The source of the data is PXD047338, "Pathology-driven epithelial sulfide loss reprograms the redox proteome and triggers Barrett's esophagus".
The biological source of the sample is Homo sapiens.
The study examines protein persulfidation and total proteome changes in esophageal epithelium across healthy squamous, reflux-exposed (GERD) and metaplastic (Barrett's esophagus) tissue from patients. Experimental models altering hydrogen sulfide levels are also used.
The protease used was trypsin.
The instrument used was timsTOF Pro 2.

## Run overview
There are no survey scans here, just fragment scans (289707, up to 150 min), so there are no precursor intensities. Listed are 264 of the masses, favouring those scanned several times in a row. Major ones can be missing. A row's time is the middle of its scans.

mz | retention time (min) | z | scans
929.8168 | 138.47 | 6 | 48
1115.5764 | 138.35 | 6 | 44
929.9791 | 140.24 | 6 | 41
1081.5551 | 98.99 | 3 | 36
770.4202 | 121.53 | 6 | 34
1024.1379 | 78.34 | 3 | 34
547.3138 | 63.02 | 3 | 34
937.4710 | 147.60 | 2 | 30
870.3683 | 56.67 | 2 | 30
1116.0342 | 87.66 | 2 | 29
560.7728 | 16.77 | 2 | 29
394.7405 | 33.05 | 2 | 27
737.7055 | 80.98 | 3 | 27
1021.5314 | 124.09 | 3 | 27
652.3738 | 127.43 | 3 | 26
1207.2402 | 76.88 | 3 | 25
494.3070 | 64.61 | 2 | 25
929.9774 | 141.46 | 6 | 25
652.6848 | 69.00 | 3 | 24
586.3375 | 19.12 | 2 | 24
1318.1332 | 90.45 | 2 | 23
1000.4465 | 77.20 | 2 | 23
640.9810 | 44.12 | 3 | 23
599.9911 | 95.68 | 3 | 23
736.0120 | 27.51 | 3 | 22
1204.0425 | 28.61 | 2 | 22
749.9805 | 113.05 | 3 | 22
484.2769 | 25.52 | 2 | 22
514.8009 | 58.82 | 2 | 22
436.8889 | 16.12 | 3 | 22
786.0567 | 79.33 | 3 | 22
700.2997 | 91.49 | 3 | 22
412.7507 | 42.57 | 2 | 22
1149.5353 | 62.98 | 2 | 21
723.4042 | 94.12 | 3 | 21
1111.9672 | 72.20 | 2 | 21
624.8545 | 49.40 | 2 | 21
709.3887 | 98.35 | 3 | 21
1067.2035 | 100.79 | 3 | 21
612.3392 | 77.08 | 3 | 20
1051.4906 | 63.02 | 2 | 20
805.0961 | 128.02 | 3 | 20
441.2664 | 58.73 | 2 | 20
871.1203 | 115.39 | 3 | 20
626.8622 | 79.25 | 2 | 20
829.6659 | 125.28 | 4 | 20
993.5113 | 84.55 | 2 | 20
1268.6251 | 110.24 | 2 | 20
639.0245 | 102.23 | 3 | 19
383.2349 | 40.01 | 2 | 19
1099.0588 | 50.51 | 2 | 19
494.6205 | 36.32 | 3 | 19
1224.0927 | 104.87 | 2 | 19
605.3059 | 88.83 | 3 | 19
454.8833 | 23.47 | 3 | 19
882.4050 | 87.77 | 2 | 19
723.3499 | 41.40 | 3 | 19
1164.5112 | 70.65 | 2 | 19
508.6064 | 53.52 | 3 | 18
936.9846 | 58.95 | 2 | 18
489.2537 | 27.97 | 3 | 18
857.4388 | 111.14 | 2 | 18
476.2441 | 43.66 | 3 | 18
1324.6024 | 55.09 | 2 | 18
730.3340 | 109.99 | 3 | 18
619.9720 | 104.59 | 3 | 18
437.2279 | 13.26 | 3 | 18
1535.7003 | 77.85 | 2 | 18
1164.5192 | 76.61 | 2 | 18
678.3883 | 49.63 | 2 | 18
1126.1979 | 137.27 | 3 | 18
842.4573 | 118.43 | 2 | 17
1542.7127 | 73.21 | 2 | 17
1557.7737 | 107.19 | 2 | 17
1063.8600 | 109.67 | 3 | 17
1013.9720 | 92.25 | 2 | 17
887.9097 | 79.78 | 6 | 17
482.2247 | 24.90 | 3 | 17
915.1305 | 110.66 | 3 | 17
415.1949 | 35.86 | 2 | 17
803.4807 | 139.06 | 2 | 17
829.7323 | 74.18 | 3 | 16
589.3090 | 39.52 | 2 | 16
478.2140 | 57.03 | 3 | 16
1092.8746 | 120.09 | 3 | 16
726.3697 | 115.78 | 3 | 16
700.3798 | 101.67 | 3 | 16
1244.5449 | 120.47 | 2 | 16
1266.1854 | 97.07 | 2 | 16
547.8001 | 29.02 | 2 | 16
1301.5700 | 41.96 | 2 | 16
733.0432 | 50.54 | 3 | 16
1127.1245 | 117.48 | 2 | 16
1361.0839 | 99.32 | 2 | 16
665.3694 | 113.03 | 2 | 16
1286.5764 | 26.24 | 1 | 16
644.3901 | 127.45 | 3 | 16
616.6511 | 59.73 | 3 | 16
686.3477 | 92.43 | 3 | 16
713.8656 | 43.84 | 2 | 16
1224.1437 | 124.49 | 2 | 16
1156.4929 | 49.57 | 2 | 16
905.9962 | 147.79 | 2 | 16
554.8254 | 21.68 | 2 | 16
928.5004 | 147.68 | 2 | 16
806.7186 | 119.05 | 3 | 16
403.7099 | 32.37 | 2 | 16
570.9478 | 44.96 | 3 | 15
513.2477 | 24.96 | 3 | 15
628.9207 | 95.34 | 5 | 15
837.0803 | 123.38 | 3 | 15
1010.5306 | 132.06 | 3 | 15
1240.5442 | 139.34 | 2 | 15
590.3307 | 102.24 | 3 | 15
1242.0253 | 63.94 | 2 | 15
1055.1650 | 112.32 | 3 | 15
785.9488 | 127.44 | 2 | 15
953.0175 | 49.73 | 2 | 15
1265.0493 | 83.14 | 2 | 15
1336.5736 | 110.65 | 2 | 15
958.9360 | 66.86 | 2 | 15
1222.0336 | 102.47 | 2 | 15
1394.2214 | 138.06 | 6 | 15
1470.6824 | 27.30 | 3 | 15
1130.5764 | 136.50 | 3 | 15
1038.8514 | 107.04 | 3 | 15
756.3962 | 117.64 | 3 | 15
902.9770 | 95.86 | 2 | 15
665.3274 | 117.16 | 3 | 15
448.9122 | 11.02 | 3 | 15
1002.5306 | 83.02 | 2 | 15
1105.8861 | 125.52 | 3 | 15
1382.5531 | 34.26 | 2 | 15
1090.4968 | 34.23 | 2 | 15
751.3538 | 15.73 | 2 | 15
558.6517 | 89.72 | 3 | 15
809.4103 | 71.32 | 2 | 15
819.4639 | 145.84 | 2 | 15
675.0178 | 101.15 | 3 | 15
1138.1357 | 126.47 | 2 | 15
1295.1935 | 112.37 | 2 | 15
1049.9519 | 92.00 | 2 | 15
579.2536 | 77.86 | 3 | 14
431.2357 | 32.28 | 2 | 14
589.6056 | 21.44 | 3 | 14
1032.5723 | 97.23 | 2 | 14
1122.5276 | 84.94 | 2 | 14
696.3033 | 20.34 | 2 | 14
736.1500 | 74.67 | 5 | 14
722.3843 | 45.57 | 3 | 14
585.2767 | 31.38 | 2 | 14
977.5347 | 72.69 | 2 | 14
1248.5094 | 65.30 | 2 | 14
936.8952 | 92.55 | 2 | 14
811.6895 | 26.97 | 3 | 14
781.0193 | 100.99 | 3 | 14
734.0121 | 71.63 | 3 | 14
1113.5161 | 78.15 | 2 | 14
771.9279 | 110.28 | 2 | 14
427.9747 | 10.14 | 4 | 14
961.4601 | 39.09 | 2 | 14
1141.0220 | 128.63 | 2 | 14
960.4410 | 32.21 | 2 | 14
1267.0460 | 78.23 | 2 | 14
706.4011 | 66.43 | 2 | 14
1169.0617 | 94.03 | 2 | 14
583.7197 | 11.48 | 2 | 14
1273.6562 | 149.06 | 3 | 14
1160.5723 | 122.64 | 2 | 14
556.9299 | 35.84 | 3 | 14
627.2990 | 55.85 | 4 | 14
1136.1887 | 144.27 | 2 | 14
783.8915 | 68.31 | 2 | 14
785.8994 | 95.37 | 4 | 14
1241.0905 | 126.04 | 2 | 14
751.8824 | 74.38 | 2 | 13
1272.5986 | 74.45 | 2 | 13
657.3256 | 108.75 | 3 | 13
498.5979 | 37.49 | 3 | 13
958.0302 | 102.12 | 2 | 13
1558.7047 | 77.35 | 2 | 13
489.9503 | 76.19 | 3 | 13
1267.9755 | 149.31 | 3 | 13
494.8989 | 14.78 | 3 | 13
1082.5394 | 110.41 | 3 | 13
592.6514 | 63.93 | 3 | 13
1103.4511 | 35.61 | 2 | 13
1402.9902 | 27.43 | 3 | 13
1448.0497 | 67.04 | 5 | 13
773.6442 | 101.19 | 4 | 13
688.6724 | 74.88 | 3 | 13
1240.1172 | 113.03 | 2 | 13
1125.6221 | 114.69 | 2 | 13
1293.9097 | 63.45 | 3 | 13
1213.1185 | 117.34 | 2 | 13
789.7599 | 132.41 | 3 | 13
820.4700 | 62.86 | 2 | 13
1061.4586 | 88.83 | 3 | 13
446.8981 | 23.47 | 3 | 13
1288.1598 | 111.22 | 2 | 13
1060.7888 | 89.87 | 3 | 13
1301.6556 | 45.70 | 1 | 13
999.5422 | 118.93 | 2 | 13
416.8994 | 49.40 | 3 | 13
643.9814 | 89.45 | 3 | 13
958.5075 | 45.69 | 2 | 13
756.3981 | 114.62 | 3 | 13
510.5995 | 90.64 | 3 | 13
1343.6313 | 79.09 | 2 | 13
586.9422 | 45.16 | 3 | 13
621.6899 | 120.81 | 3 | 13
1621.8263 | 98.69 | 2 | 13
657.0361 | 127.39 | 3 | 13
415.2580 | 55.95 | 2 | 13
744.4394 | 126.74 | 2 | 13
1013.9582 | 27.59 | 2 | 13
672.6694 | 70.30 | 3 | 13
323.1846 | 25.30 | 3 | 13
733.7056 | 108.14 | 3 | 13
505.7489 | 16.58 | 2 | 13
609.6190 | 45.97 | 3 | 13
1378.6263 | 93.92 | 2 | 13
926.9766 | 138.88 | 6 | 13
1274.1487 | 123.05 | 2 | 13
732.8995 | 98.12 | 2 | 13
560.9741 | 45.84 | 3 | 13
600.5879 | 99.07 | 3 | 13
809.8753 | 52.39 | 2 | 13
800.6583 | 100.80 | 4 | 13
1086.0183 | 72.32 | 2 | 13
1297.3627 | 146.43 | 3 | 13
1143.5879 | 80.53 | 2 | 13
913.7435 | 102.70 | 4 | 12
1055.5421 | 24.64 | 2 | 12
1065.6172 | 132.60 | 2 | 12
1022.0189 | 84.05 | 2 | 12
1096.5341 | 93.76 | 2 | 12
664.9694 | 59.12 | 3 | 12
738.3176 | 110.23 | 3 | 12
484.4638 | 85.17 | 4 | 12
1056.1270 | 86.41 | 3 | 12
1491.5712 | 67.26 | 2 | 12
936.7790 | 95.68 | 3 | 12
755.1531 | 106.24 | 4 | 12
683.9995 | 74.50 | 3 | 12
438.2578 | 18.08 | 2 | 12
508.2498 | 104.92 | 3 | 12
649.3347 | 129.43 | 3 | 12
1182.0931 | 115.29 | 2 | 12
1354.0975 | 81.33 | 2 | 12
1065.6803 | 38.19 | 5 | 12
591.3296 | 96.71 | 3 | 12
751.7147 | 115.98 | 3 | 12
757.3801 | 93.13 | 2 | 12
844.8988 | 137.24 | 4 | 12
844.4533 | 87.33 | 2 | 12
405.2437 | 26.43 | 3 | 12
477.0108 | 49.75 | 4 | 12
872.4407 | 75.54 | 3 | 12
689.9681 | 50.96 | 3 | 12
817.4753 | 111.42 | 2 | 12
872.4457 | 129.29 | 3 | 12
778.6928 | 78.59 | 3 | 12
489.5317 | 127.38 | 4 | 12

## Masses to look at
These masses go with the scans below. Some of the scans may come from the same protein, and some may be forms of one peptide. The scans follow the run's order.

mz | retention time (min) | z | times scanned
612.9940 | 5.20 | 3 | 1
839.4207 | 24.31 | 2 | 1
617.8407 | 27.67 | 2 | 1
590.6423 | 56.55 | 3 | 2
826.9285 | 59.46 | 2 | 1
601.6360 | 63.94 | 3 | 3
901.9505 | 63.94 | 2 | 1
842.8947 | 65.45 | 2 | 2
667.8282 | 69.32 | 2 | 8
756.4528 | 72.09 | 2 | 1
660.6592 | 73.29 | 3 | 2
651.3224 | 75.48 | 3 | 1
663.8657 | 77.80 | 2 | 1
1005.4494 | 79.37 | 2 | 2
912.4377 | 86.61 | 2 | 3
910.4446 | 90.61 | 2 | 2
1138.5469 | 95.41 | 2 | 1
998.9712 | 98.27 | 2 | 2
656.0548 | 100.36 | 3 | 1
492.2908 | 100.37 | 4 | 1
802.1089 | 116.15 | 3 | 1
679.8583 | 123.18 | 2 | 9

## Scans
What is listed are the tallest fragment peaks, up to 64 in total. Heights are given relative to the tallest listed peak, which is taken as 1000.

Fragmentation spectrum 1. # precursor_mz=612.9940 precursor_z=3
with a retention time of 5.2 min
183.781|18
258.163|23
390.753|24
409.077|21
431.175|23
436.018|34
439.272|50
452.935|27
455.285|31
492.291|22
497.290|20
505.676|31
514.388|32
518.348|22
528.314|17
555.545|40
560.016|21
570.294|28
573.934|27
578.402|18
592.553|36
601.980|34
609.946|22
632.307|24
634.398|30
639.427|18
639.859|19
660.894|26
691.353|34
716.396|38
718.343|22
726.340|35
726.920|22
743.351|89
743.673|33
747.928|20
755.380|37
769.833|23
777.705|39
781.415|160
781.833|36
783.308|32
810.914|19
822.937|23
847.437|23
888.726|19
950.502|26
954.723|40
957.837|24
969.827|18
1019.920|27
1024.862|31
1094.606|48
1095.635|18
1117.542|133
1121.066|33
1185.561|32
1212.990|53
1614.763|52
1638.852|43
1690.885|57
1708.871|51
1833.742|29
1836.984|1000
Best match: KAQKPVKEGQPSPADEK, probability 99%
Fragment ions: 390.753 b7^2, 439.272 b4-NH3, 455.285 b8^2, 570.294 y16^3, 634.398 b6-H2O, 639.859 b12^2, 691.353 y13^2, 726.340 y7-NH3, 743.351 y7, 755.380 y14^2, 781.415 b15^2, 810.914 y15-NH3^2, 1094.606 b10, 1185.561 y11, 1690.885 b16, 1708.871 y16

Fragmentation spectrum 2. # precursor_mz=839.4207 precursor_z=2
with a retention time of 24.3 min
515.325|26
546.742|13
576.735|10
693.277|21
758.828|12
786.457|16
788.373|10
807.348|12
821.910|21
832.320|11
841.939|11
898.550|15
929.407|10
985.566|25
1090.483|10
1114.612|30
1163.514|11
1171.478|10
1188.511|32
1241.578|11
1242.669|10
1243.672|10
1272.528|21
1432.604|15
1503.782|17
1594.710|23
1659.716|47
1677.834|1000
Best match: SSSSSQESLNRPLSAK, probability 90%
Fragment ions: 515.325 y5, 693.277 b7, 898.550 y8, 985.566 y9, 1114.612 y10, 1163.514 b11, 1242.669 y11, 1243.672 y11 M+1, 1503.782 y14, 1677.834 parent

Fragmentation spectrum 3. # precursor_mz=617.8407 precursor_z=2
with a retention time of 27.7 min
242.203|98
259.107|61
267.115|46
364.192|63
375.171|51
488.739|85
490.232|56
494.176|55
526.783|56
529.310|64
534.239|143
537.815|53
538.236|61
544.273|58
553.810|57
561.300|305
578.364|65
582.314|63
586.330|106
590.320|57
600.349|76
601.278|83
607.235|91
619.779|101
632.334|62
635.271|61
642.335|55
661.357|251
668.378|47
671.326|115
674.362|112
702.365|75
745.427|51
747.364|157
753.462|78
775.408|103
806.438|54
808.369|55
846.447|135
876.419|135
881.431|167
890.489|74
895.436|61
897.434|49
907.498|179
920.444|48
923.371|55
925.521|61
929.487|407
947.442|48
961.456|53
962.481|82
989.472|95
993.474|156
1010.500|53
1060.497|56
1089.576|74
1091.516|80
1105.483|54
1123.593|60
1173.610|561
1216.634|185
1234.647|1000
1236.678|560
Best match: IKM(ox)ATADEIVK, probability 99%
Fragment ions: 544.273 b5-NH3, 561.300 b5, 632.334 b6, 674.362 y6, 747.364 b7, 775.408 y7, 846.447 y8, 929.487 y9-CH4SO, 989.472 b9, 993.474 y9, 1234.647 parent

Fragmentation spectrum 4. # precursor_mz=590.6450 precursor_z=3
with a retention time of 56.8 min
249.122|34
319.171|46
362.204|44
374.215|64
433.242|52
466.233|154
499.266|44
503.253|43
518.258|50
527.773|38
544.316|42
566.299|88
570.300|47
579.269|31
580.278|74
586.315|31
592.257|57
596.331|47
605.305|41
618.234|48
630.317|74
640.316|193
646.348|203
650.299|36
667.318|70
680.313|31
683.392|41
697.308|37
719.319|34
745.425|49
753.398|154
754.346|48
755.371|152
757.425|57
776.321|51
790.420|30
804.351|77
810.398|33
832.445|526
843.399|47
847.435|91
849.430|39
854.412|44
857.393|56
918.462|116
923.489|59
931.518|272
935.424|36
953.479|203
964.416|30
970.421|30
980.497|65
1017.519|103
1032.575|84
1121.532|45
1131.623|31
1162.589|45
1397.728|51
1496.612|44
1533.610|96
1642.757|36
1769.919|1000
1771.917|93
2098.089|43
Best match: TRLPYTDAVLHEAQR, probability 99%
Fragment ions: 374.215 y3, 503.253 y4, 570.300 y10^2, 640.316 y5, 753.398 y6, 847.435 b7, 918.462 b8, 923.489 y8, 1017.519 b9, 1769.919 parent

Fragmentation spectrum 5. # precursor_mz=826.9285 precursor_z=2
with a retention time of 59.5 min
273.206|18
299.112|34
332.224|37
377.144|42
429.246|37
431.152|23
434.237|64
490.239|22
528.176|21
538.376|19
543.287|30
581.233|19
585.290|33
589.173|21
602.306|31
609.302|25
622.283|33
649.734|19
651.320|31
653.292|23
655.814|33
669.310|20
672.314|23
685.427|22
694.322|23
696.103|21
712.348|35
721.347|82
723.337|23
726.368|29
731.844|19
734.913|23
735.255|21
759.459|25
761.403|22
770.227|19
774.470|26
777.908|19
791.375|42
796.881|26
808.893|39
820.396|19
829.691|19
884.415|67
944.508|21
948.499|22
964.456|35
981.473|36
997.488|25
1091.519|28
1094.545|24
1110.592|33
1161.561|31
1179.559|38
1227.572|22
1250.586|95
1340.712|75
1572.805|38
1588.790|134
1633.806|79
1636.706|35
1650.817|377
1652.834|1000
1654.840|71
Best match: SAGKYDVYLINPQGK, probability 90%
Fragment ions: 429.246 y4, 543.287 y5, 622.283 b6, 721.347 b7, 884.415 b8, 997.488 b9, 1110.592 b10

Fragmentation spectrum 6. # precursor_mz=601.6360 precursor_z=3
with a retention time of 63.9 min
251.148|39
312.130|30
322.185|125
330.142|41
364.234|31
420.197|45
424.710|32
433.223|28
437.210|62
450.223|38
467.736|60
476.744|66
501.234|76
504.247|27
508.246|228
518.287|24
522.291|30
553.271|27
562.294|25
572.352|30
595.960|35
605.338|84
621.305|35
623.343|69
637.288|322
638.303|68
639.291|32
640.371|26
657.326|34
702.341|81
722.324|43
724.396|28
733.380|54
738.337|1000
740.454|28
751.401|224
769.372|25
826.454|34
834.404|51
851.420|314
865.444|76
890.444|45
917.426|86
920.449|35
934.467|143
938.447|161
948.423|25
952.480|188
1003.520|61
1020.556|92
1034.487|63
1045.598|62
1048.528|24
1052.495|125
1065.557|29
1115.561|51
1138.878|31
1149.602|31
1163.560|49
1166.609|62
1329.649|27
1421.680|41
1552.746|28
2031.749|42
Best match: LHLGTTQNSLTEADFR, probability 99%
Fragment ions: 251.148 b2, 322.185 y2, 364.234 b3, 424.710 b8-NH3^2, 433.223 b8^2, 437.210 y3, 467.736 b9-H2O^2, 476.744 b9^2, 508.246 y4, 522.291 b5, 595.960 parent-NH3^3, 605.338 b6-H2O, 623.343 b6, 637.288 y5, 738.337 y6, 751.401 b7, 834.404 y7-NH3, 851.420 y7, 865.444 b8, 920.449 y8-H2O, 934.467 b9-H2O, 938.447 y8, 952.480 b9, 1034.487 y9-H2O, 1048.528 b10-NH3, 1052.495 y9, 1065.557 b10, 1166.609 b11, 1552.746 y14

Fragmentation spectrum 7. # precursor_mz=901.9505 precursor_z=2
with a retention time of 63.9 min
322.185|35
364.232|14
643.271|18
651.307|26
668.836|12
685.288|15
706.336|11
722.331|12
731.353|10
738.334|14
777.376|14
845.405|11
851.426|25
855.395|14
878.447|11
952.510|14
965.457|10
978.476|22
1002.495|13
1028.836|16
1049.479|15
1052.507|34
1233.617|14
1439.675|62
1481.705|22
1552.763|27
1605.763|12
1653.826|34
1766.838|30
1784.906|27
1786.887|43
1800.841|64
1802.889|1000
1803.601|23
The same neutral mass as scan 6, in a different charge state and at about the same time. The peaks in common include that scan's b3, y2, y6, y7, y9 and y14.
Best match: LHLGTTQNSLTEADFR, probability 90%
Fragment ions: 322.185 y2, 364.232 b3, 738.334 y6, 845.405 y15^2, 851.426 y7, 1052.507 y9, 1439.675 y13, 1481.705 b14, 1552.763 y14, 1802.889 parent

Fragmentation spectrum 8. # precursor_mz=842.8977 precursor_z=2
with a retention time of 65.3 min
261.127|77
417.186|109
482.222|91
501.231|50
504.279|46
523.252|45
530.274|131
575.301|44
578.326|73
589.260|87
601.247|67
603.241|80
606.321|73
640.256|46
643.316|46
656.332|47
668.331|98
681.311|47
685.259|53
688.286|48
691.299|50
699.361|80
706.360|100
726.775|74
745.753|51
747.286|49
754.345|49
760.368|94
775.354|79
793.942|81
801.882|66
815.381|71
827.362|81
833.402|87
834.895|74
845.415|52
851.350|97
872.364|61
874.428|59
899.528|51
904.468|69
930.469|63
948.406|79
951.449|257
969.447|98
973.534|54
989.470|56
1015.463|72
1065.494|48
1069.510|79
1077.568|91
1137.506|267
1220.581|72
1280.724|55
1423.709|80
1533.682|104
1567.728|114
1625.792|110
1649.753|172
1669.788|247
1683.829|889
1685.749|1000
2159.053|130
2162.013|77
Best match: IM(ox)SSIGEGIDFSQER, probability 60%
Fragment ions: 261.127 b2, 417.186 b4-H2O, 530.274 b5-H2O, 951.449 y8, 1137.506 y10

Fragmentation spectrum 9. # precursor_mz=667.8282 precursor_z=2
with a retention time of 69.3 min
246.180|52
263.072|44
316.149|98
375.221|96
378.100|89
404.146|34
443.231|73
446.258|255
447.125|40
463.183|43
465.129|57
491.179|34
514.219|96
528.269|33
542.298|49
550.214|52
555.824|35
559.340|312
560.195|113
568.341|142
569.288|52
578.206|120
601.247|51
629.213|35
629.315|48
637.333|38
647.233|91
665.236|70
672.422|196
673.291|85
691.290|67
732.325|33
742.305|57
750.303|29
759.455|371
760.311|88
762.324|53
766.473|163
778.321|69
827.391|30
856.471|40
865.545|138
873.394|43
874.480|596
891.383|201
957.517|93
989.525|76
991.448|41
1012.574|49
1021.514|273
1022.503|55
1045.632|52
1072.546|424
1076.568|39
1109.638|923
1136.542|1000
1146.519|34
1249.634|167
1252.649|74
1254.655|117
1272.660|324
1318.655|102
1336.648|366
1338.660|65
Best match: no confident match

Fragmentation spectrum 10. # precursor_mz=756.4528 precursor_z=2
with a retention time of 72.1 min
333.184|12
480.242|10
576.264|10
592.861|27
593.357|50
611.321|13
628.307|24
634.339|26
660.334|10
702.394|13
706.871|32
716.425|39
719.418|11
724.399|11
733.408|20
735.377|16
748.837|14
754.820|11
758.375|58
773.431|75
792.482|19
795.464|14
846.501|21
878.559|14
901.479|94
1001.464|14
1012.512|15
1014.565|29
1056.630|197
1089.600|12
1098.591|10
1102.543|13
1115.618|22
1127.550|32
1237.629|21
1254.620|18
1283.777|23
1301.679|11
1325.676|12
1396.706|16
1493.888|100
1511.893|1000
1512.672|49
Best match: EVVKPLLVSTLGEK, probability 90%
Fragment ions: 592.861 y11^2, 634.339 y6, 733.408 y7, 846.501 y8, 878.559 b8, 1056.630 y10, 1283.777 y12, 1511.893 parent

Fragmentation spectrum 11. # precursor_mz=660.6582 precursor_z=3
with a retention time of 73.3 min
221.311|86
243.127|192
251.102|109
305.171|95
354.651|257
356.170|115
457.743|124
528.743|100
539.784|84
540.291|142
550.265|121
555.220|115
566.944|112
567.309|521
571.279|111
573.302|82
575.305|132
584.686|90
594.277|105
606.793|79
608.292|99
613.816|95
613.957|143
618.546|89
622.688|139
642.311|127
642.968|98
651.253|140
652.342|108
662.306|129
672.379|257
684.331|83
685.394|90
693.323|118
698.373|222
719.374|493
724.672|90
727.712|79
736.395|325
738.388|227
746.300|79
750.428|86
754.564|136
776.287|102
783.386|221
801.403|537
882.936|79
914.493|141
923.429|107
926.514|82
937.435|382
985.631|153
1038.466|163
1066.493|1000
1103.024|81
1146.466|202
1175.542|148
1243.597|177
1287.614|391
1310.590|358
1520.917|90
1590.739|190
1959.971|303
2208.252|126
Best match: KGFSEGLW(diox)EIENNPTVK, probability 40%
Fragment ions: 457.743 y8^2, 672.379 y6, 719.374 b7, 783.386 y7-H2O, 801.403 y7, 914.493 y8, 937.435 b8, 1066.493 b9, 1243.597 y10-H2O

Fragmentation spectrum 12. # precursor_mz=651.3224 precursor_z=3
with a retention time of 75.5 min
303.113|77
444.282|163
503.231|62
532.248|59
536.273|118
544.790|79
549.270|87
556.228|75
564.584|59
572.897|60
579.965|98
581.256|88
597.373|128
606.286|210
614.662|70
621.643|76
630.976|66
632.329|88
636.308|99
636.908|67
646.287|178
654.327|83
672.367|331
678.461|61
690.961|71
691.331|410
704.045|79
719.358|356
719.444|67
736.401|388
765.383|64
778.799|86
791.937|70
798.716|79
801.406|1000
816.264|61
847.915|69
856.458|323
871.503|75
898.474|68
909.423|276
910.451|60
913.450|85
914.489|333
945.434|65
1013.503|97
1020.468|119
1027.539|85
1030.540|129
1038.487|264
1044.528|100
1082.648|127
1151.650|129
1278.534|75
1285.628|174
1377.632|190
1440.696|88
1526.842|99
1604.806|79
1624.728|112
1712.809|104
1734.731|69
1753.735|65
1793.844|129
Best match: KGFSEGLW(kyn)EIENNPTVK, probability 40%
Fragment ions: 444.282 y4, 532.248 b5-NH3, 549.270 b5, 606.286 b6, 672.367 y6, 719.358 b7, 801.406 y7, 914.489 y8, 1020.468 b9-H2O, 1038.487 b9, 1377.632 b12-NH3

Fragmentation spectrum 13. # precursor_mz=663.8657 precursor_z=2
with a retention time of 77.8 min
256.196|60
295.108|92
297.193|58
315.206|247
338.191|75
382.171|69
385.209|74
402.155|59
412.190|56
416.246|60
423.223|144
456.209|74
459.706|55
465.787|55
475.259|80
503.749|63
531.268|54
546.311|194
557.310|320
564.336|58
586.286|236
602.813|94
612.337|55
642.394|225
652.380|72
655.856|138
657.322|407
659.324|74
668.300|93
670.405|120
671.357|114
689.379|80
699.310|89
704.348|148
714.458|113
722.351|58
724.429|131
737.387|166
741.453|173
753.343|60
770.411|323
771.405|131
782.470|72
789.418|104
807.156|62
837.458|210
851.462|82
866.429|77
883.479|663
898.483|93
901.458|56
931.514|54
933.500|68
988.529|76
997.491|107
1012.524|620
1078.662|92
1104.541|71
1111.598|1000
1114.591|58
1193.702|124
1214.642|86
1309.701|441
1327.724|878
Best match: SKVELIAYFEK, probability 99%
Fragment ions: 297.193 b3-H2O, 315.206 b3, 423.223 y3, 586.286 y4, 657.322 y5, 670.405 b6, 724.429 b7-NH3, 741.453 b7, 770.411 y6, 883.479 y7, 1012.524 y8, 1111.598 y9

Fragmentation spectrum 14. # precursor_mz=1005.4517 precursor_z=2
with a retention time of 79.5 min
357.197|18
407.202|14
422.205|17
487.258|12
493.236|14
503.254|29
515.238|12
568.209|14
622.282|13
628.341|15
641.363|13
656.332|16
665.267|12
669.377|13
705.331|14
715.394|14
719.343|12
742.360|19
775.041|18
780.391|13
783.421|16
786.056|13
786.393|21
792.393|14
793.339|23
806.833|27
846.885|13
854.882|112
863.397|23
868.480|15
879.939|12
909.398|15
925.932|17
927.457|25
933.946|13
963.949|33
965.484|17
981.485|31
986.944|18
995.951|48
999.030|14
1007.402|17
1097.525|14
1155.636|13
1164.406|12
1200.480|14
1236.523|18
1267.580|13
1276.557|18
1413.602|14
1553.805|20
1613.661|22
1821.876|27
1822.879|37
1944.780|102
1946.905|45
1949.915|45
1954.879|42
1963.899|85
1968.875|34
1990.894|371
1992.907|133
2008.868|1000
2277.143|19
Best match: TSLPAWSAAM(ox)DAGLEAM(ox)QK, probability 90%
Fragment ions: 422.205 y3, 493.236 y4, 622.282 y5, 628.341 a6, 656.332 b6, 792.393 y7, 854.882 y16^2, 1267.580 y12, 1821.876 y17, 1822.879 y17 M+1

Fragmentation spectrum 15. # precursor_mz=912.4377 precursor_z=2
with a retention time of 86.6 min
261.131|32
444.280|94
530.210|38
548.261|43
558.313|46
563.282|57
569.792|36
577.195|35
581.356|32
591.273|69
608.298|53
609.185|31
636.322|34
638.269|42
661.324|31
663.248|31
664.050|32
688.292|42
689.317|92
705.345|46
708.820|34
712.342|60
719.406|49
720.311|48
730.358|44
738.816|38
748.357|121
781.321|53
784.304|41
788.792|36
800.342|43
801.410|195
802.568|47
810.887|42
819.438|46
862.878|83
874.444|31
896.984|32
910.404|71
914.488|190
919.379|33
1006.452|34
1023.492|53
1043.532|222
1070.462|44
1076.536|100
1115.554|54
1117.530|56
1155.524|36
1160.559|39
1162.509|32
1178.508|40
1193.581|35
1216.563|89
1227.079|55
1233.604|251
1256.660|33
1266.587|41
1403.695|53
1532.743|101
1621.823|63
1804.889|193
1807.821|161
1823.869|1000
Best match: GFSEGLW(kyn)EIENNPTVK, probability 90%
Fragment ions: 444.280 y4, 563.282 a6, 591.273 b6, 608.298 y10-H2O^2, 801.410 y7, 910.404 b8, 914.488 y8, 1023.492 b9, 1043.532 y9, 1216.563 y10-NH3, 1233.604 y10, 1266.587 b11, 1403.695 y12, 1532.743 y13, 1823.869 parent

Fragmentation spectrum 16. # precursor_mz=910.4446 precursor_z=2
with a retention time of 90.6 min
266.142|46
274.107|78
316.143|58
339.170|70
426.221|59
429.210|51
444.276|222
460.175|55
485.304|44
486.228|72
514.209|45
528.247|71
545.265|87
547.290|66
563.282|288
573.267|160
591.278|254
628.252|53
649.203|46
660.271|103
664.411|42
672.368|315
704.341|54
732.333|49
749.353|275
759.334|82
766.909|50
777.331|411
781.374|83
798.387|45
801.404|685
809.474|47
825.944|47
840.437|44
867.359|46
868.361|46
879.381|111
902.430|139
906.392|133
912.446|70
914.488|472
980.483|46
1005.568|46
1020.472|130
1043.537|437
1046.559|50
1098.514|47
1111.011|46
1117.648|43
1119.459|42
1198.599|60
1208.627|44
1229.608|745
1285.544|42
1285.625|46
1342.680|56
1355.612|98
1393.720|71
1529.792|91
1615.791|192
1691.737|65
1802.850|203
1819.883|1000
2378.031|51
Relative to scan 15, the neutral mass is about 3.99 Da lighter. Shared peaks include that scan's b6, y4, y7, y8 and y9. Moved by the same mass: that scan's y10 to 1229.608.
Best match: GFSEGLWEIENNPTVK, probability 99%
Fragment ions: 429.210 internal LWE, 444.276 y4, 460.175 b5-H2O, 486.228 internal EGLW, 563.282 a6, 573.267 b6-H2O, 591.278 b6, 672.368 y6, 759.334 b7-H2O, 801.404 y7, 906.392 b8, 914.488 y8, 1043.537 y9, 1229.608 y10, 1342.680 y11, 1615.791 y14, 1819.883 parent

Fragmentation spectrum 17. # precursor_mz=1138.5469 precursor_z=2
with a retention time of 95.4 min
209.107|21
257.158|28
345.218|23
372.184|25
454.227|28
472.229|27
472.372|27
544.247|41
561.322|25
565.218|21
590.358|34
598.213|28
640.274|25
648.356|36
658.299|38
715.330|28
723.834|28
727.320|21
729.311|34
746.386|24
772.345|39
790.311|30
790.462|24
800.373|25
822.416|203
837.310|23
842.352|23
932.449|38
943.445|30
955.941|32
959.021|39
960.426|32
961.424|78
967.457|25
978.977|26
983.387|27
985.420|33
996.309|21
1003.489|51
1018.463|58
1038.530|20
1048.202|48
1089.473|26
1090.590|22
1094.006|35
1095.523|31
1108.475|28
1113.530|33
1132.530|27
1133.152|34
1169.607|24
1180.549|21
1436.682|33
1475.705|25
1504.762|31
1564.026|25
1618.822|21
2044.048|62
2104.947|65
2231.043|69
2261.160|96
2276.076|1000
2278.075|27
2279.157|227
Best match: AVATEAN(deam)NSTFFSISSSDLVSK, probability 80%; alternatively AVATEANN(deam)STFFSISSSDLVSK, probability 5%
The peaks do not settle the modification site.
Fragment ions (best match): 454.227 b5-H2O, 561.322 y5, 648.356 y6, 658.299 b7, 772.345 b8, 822.416 y8, 842.352 b9-NH3, 960.426 b10, 967.457 y18^2, 1089.473 b11-H2O, 1094.006 y21-H2O^2, 1169.607 y11, 1436.682 b14-H2O, 1504.762 y14, 1618.822 y15

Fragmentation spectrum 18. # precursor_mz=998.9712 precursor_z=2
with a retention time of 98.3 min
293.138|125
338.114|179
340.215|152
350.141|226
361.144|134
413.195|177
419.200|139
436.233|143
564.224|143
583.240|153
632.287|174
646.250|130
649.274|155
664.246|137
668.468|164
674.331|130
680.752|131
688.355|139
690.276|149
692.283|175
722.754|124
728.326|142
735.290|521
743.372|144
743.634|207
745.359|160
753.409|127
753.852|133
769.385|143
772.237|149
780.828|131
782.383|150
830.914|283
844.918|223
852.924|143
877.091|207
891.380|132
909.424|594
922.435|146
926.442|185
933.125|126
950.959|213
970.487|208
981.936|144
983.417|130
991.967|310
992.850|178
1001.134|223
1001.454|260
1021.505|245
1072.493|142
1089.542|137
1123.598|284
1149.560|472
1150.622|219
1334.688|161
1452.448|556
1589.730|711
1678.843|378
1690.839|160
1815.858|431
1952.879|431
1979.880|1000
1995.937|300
Best match: AGNYEEALQLYQHAVQY, probability 90%
Fragment ions: 646.250 b6-H2O, 728.326 y6-NH3, 735.290 b7, 745.359 y6, 1021.505 y8, 1072.493 b10-NH3, 1149.560 y9, 1815.858 b16

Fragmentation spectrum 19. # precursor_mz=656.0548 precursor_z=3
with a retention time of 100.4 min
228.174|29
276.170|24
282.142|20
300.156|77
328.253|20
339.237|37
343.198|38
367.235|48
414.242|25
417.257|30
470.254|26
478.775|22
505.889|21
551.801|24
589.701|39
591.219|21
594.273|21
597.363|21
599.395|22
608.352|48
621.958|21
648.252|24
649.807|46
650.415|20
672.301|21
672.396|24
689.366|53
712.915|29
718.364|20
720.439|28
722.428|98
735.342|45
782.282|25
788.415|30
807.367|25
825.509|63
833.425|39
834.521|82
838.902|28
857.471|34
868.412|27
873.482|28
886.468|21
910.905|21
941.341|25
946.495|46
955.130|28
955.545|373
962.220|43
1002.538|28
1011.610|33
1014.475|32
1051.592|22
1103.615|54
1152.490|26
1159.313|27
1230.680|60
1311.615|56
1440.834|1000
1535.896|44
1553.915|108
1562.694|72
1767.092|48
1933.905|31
Best match: EAVILPIKFPHLFTGKR, probability 90%
Fragment ions: 276.170 internal KF, 282.142 b3-H2O, 300.156 b3, 339.237 internal PIK, 551.801 y9^2, 608.352 y5, 672.396 y11^2, 825.509 y14-NH3^2, 955.545 y8, 1011.610 b9, 1230.680 y10, 1440.834 y12, 1535.896 y13-H2O, 1553.915 y13

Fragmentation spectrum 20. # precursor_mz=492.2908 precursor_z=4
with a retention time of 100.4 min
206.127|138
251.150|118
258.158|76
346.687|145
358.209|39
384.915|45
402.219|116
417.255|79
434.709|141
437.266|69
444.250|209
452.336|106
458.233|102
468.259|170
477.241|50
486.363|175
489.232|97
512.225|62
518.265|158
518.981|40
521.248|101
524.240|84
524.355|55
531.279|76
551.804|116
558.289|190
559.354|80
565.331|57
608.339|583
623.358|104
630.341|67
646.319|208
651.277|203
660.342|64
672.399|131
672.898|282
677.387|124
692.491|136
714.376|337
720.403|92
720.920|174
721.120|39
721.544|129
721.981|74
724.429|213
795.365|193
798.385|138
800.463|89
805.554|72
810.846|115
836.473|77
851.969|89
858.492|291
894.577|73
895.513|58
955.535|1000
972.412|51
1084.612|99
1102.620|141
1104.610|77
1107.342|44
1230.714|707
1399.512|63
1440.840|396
The same neutral mass as scan 19, at another charge and at about the same time. Shared peaks include that scan's y8, y9^2, y11^2 and y12.
Best match: EAVILPIKFPHLFTGKR, probability 90%
Fragment ions: 444.250 y4-NH3, 551.804 y9^2, 672.399 y11^2, 720.920 y12^2, 858.492 y7, 955.535 y8, 1084.612 y9-H2O, 1102.620 y9, 1230.714 y10, 1440.840 y12

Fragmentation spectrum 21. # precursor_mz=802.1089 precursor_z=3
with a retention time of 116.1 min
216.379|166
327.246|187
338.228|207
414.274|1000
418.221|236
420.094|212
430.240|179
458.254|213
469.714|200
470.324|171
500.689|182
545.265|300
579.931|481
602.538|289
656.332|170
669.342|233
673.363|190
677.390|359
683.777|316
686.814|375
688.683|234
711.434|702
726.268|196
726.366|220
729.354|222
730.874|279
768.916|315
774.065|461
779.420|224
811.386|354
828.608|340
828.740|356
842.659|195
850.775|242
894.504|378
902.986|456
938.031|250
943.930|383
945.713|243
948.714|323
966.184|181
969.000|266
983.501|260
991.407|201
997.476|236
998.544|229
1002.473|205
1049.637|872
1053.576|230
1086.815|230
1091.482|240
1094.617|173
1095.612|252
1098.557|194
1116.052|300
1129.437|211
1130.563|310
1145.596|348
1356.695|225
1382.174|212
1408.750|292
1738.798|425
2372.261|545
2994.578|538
Best match: QILLGPNTGLSGGM(ox)PGALPSLPGKI, probability 90%
Fragment ions: 414.274 y4, 711.434 y7, 894.504 b9, 969.000 y21^2, 1049.637 y11, 1094.617 b11

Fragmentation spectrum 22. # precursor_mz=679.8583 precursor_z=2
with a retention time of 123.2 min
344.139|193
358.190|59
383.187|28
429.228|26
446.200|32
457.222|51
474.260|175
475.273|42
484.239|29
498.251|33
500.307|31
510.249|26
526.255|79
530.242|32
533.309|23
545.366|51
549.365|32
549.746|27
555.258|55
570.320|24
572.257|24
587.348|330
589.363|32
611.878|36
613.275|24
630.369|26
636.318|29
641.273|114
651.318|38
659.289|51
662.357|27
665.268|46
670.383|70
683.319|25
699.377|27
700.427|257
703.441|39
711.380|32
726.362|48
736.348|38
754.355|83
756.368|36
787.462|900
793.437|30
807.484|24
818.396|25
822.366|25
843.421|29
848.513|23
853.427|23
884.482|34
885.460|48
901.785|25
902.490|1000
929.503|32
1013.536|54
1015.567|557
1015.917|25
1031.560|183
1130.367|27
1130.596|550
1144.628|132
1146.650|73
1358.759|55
Best match: DLDLDSIIAEVR, probability 99%
Fragment ions: 344.139 b3, 429.228 a4, 457.222 b4, 474.260 y4, 570.320 y5-NH3, 572.257 b5, 587.348 y5, 641.273 b6-H2O, 659.289 b6, 700.427 y6, 754.355 b7-H2O, 787.462 y7, 884.482 y8-H2O, 885.460 b8, 902.490 y8, 1015.567 y9, 1130.596 y10

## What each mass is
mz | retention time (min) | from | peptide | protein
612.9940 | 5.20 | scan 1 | KAQKPVKEGQPSPADEK | VPS4B
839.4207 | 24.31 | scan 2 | SSSSSQESLNRPLSAK | CLASP1
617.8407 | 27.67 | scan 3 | IKM(ox)ATADEIVK | TKFC
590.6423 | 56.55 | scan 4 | TRLPYTDAVLHEAQR | CYP2S1
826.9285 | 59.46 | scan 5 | SAGKYDVYLINPQGK | MECP2
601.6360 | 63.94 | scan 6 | LHLGTTQNSLTEADFR | VPS4B
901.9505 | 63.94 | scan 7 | LHLGTTQNSLTEADFR | VPS4B
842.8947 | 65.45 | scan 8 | IM(ox)SSIGEGIDFSQER (uncertain) | ANKS1A, if the peptide is right
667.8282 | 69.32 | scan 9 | unassigned | -
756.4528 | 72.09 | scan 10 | EVVKPLLVSTLGEK | MECP2
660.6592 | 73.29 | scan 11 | KGFSEGLW(diox)EIENNPTVK (only a guess) | HDGF, if the peptide is right
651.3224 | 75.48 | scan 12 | KGFSEGLW(kyn)EIENNPTVK (only a guess) | HDGF, if the peptide is right
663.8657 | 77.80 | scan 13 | SKVELIAYFEK | MECP2
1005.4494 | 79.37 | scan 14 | TSLPAWSAAM(ox)DAGLEAM(ox)QK | TKFC
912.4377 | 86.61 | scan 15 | GFSEGLW(kyn)EIENNPTVK | HDGF
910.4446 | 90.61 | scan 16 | GFSEGLWEIENNPTVK | HDGF
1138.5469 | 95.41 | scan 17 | AVATEAN(deam)NSTFFSISSSDLVSK (site uncertain) | VPS4B
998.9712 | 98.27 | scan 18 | AGNYEEALQLYQHAVQY | VPS4B
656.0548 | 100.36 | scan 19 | EAVILPIKFPHLFTGKR | VPS4B (or a close relative)
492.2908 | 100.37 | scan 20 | EAVILPIKFPHLFTGKR | VPS4B (or a close relative)
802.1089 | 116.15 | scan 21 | QILLGPNTGLSGGM(ox)PGALPSLPGKI | TOMM22
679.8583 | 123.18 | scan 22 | DLDLDSIIAEVR | KRT72 (or a close relative), a contaminant

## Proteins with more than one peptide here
- Scans 1, 6, 7, 17, 18, 19 and 20: 5 peptides of Vacuolar protein sorting-associated protein 4B (VPS4B, O75351). These scans cover residues 24-40, 82-98, 148-164, 186-207 and 312-327 of its 444 residues. 1 of the peptides could also come from a close relative.
- Scans 3 and 14: 2 peptides of Triokinase/FMN cyclase (TKFC, Q3LXA3). These scans cover residues 229-239 and 466-484 of its 575 residues.
- Scans 5, 10 and 13: 3 peptides of Methyl-CpG-binding protein 2 (MECP2, P51608). These scans cover residues 116-130, 134-144 and 318-331 of its 486 residues.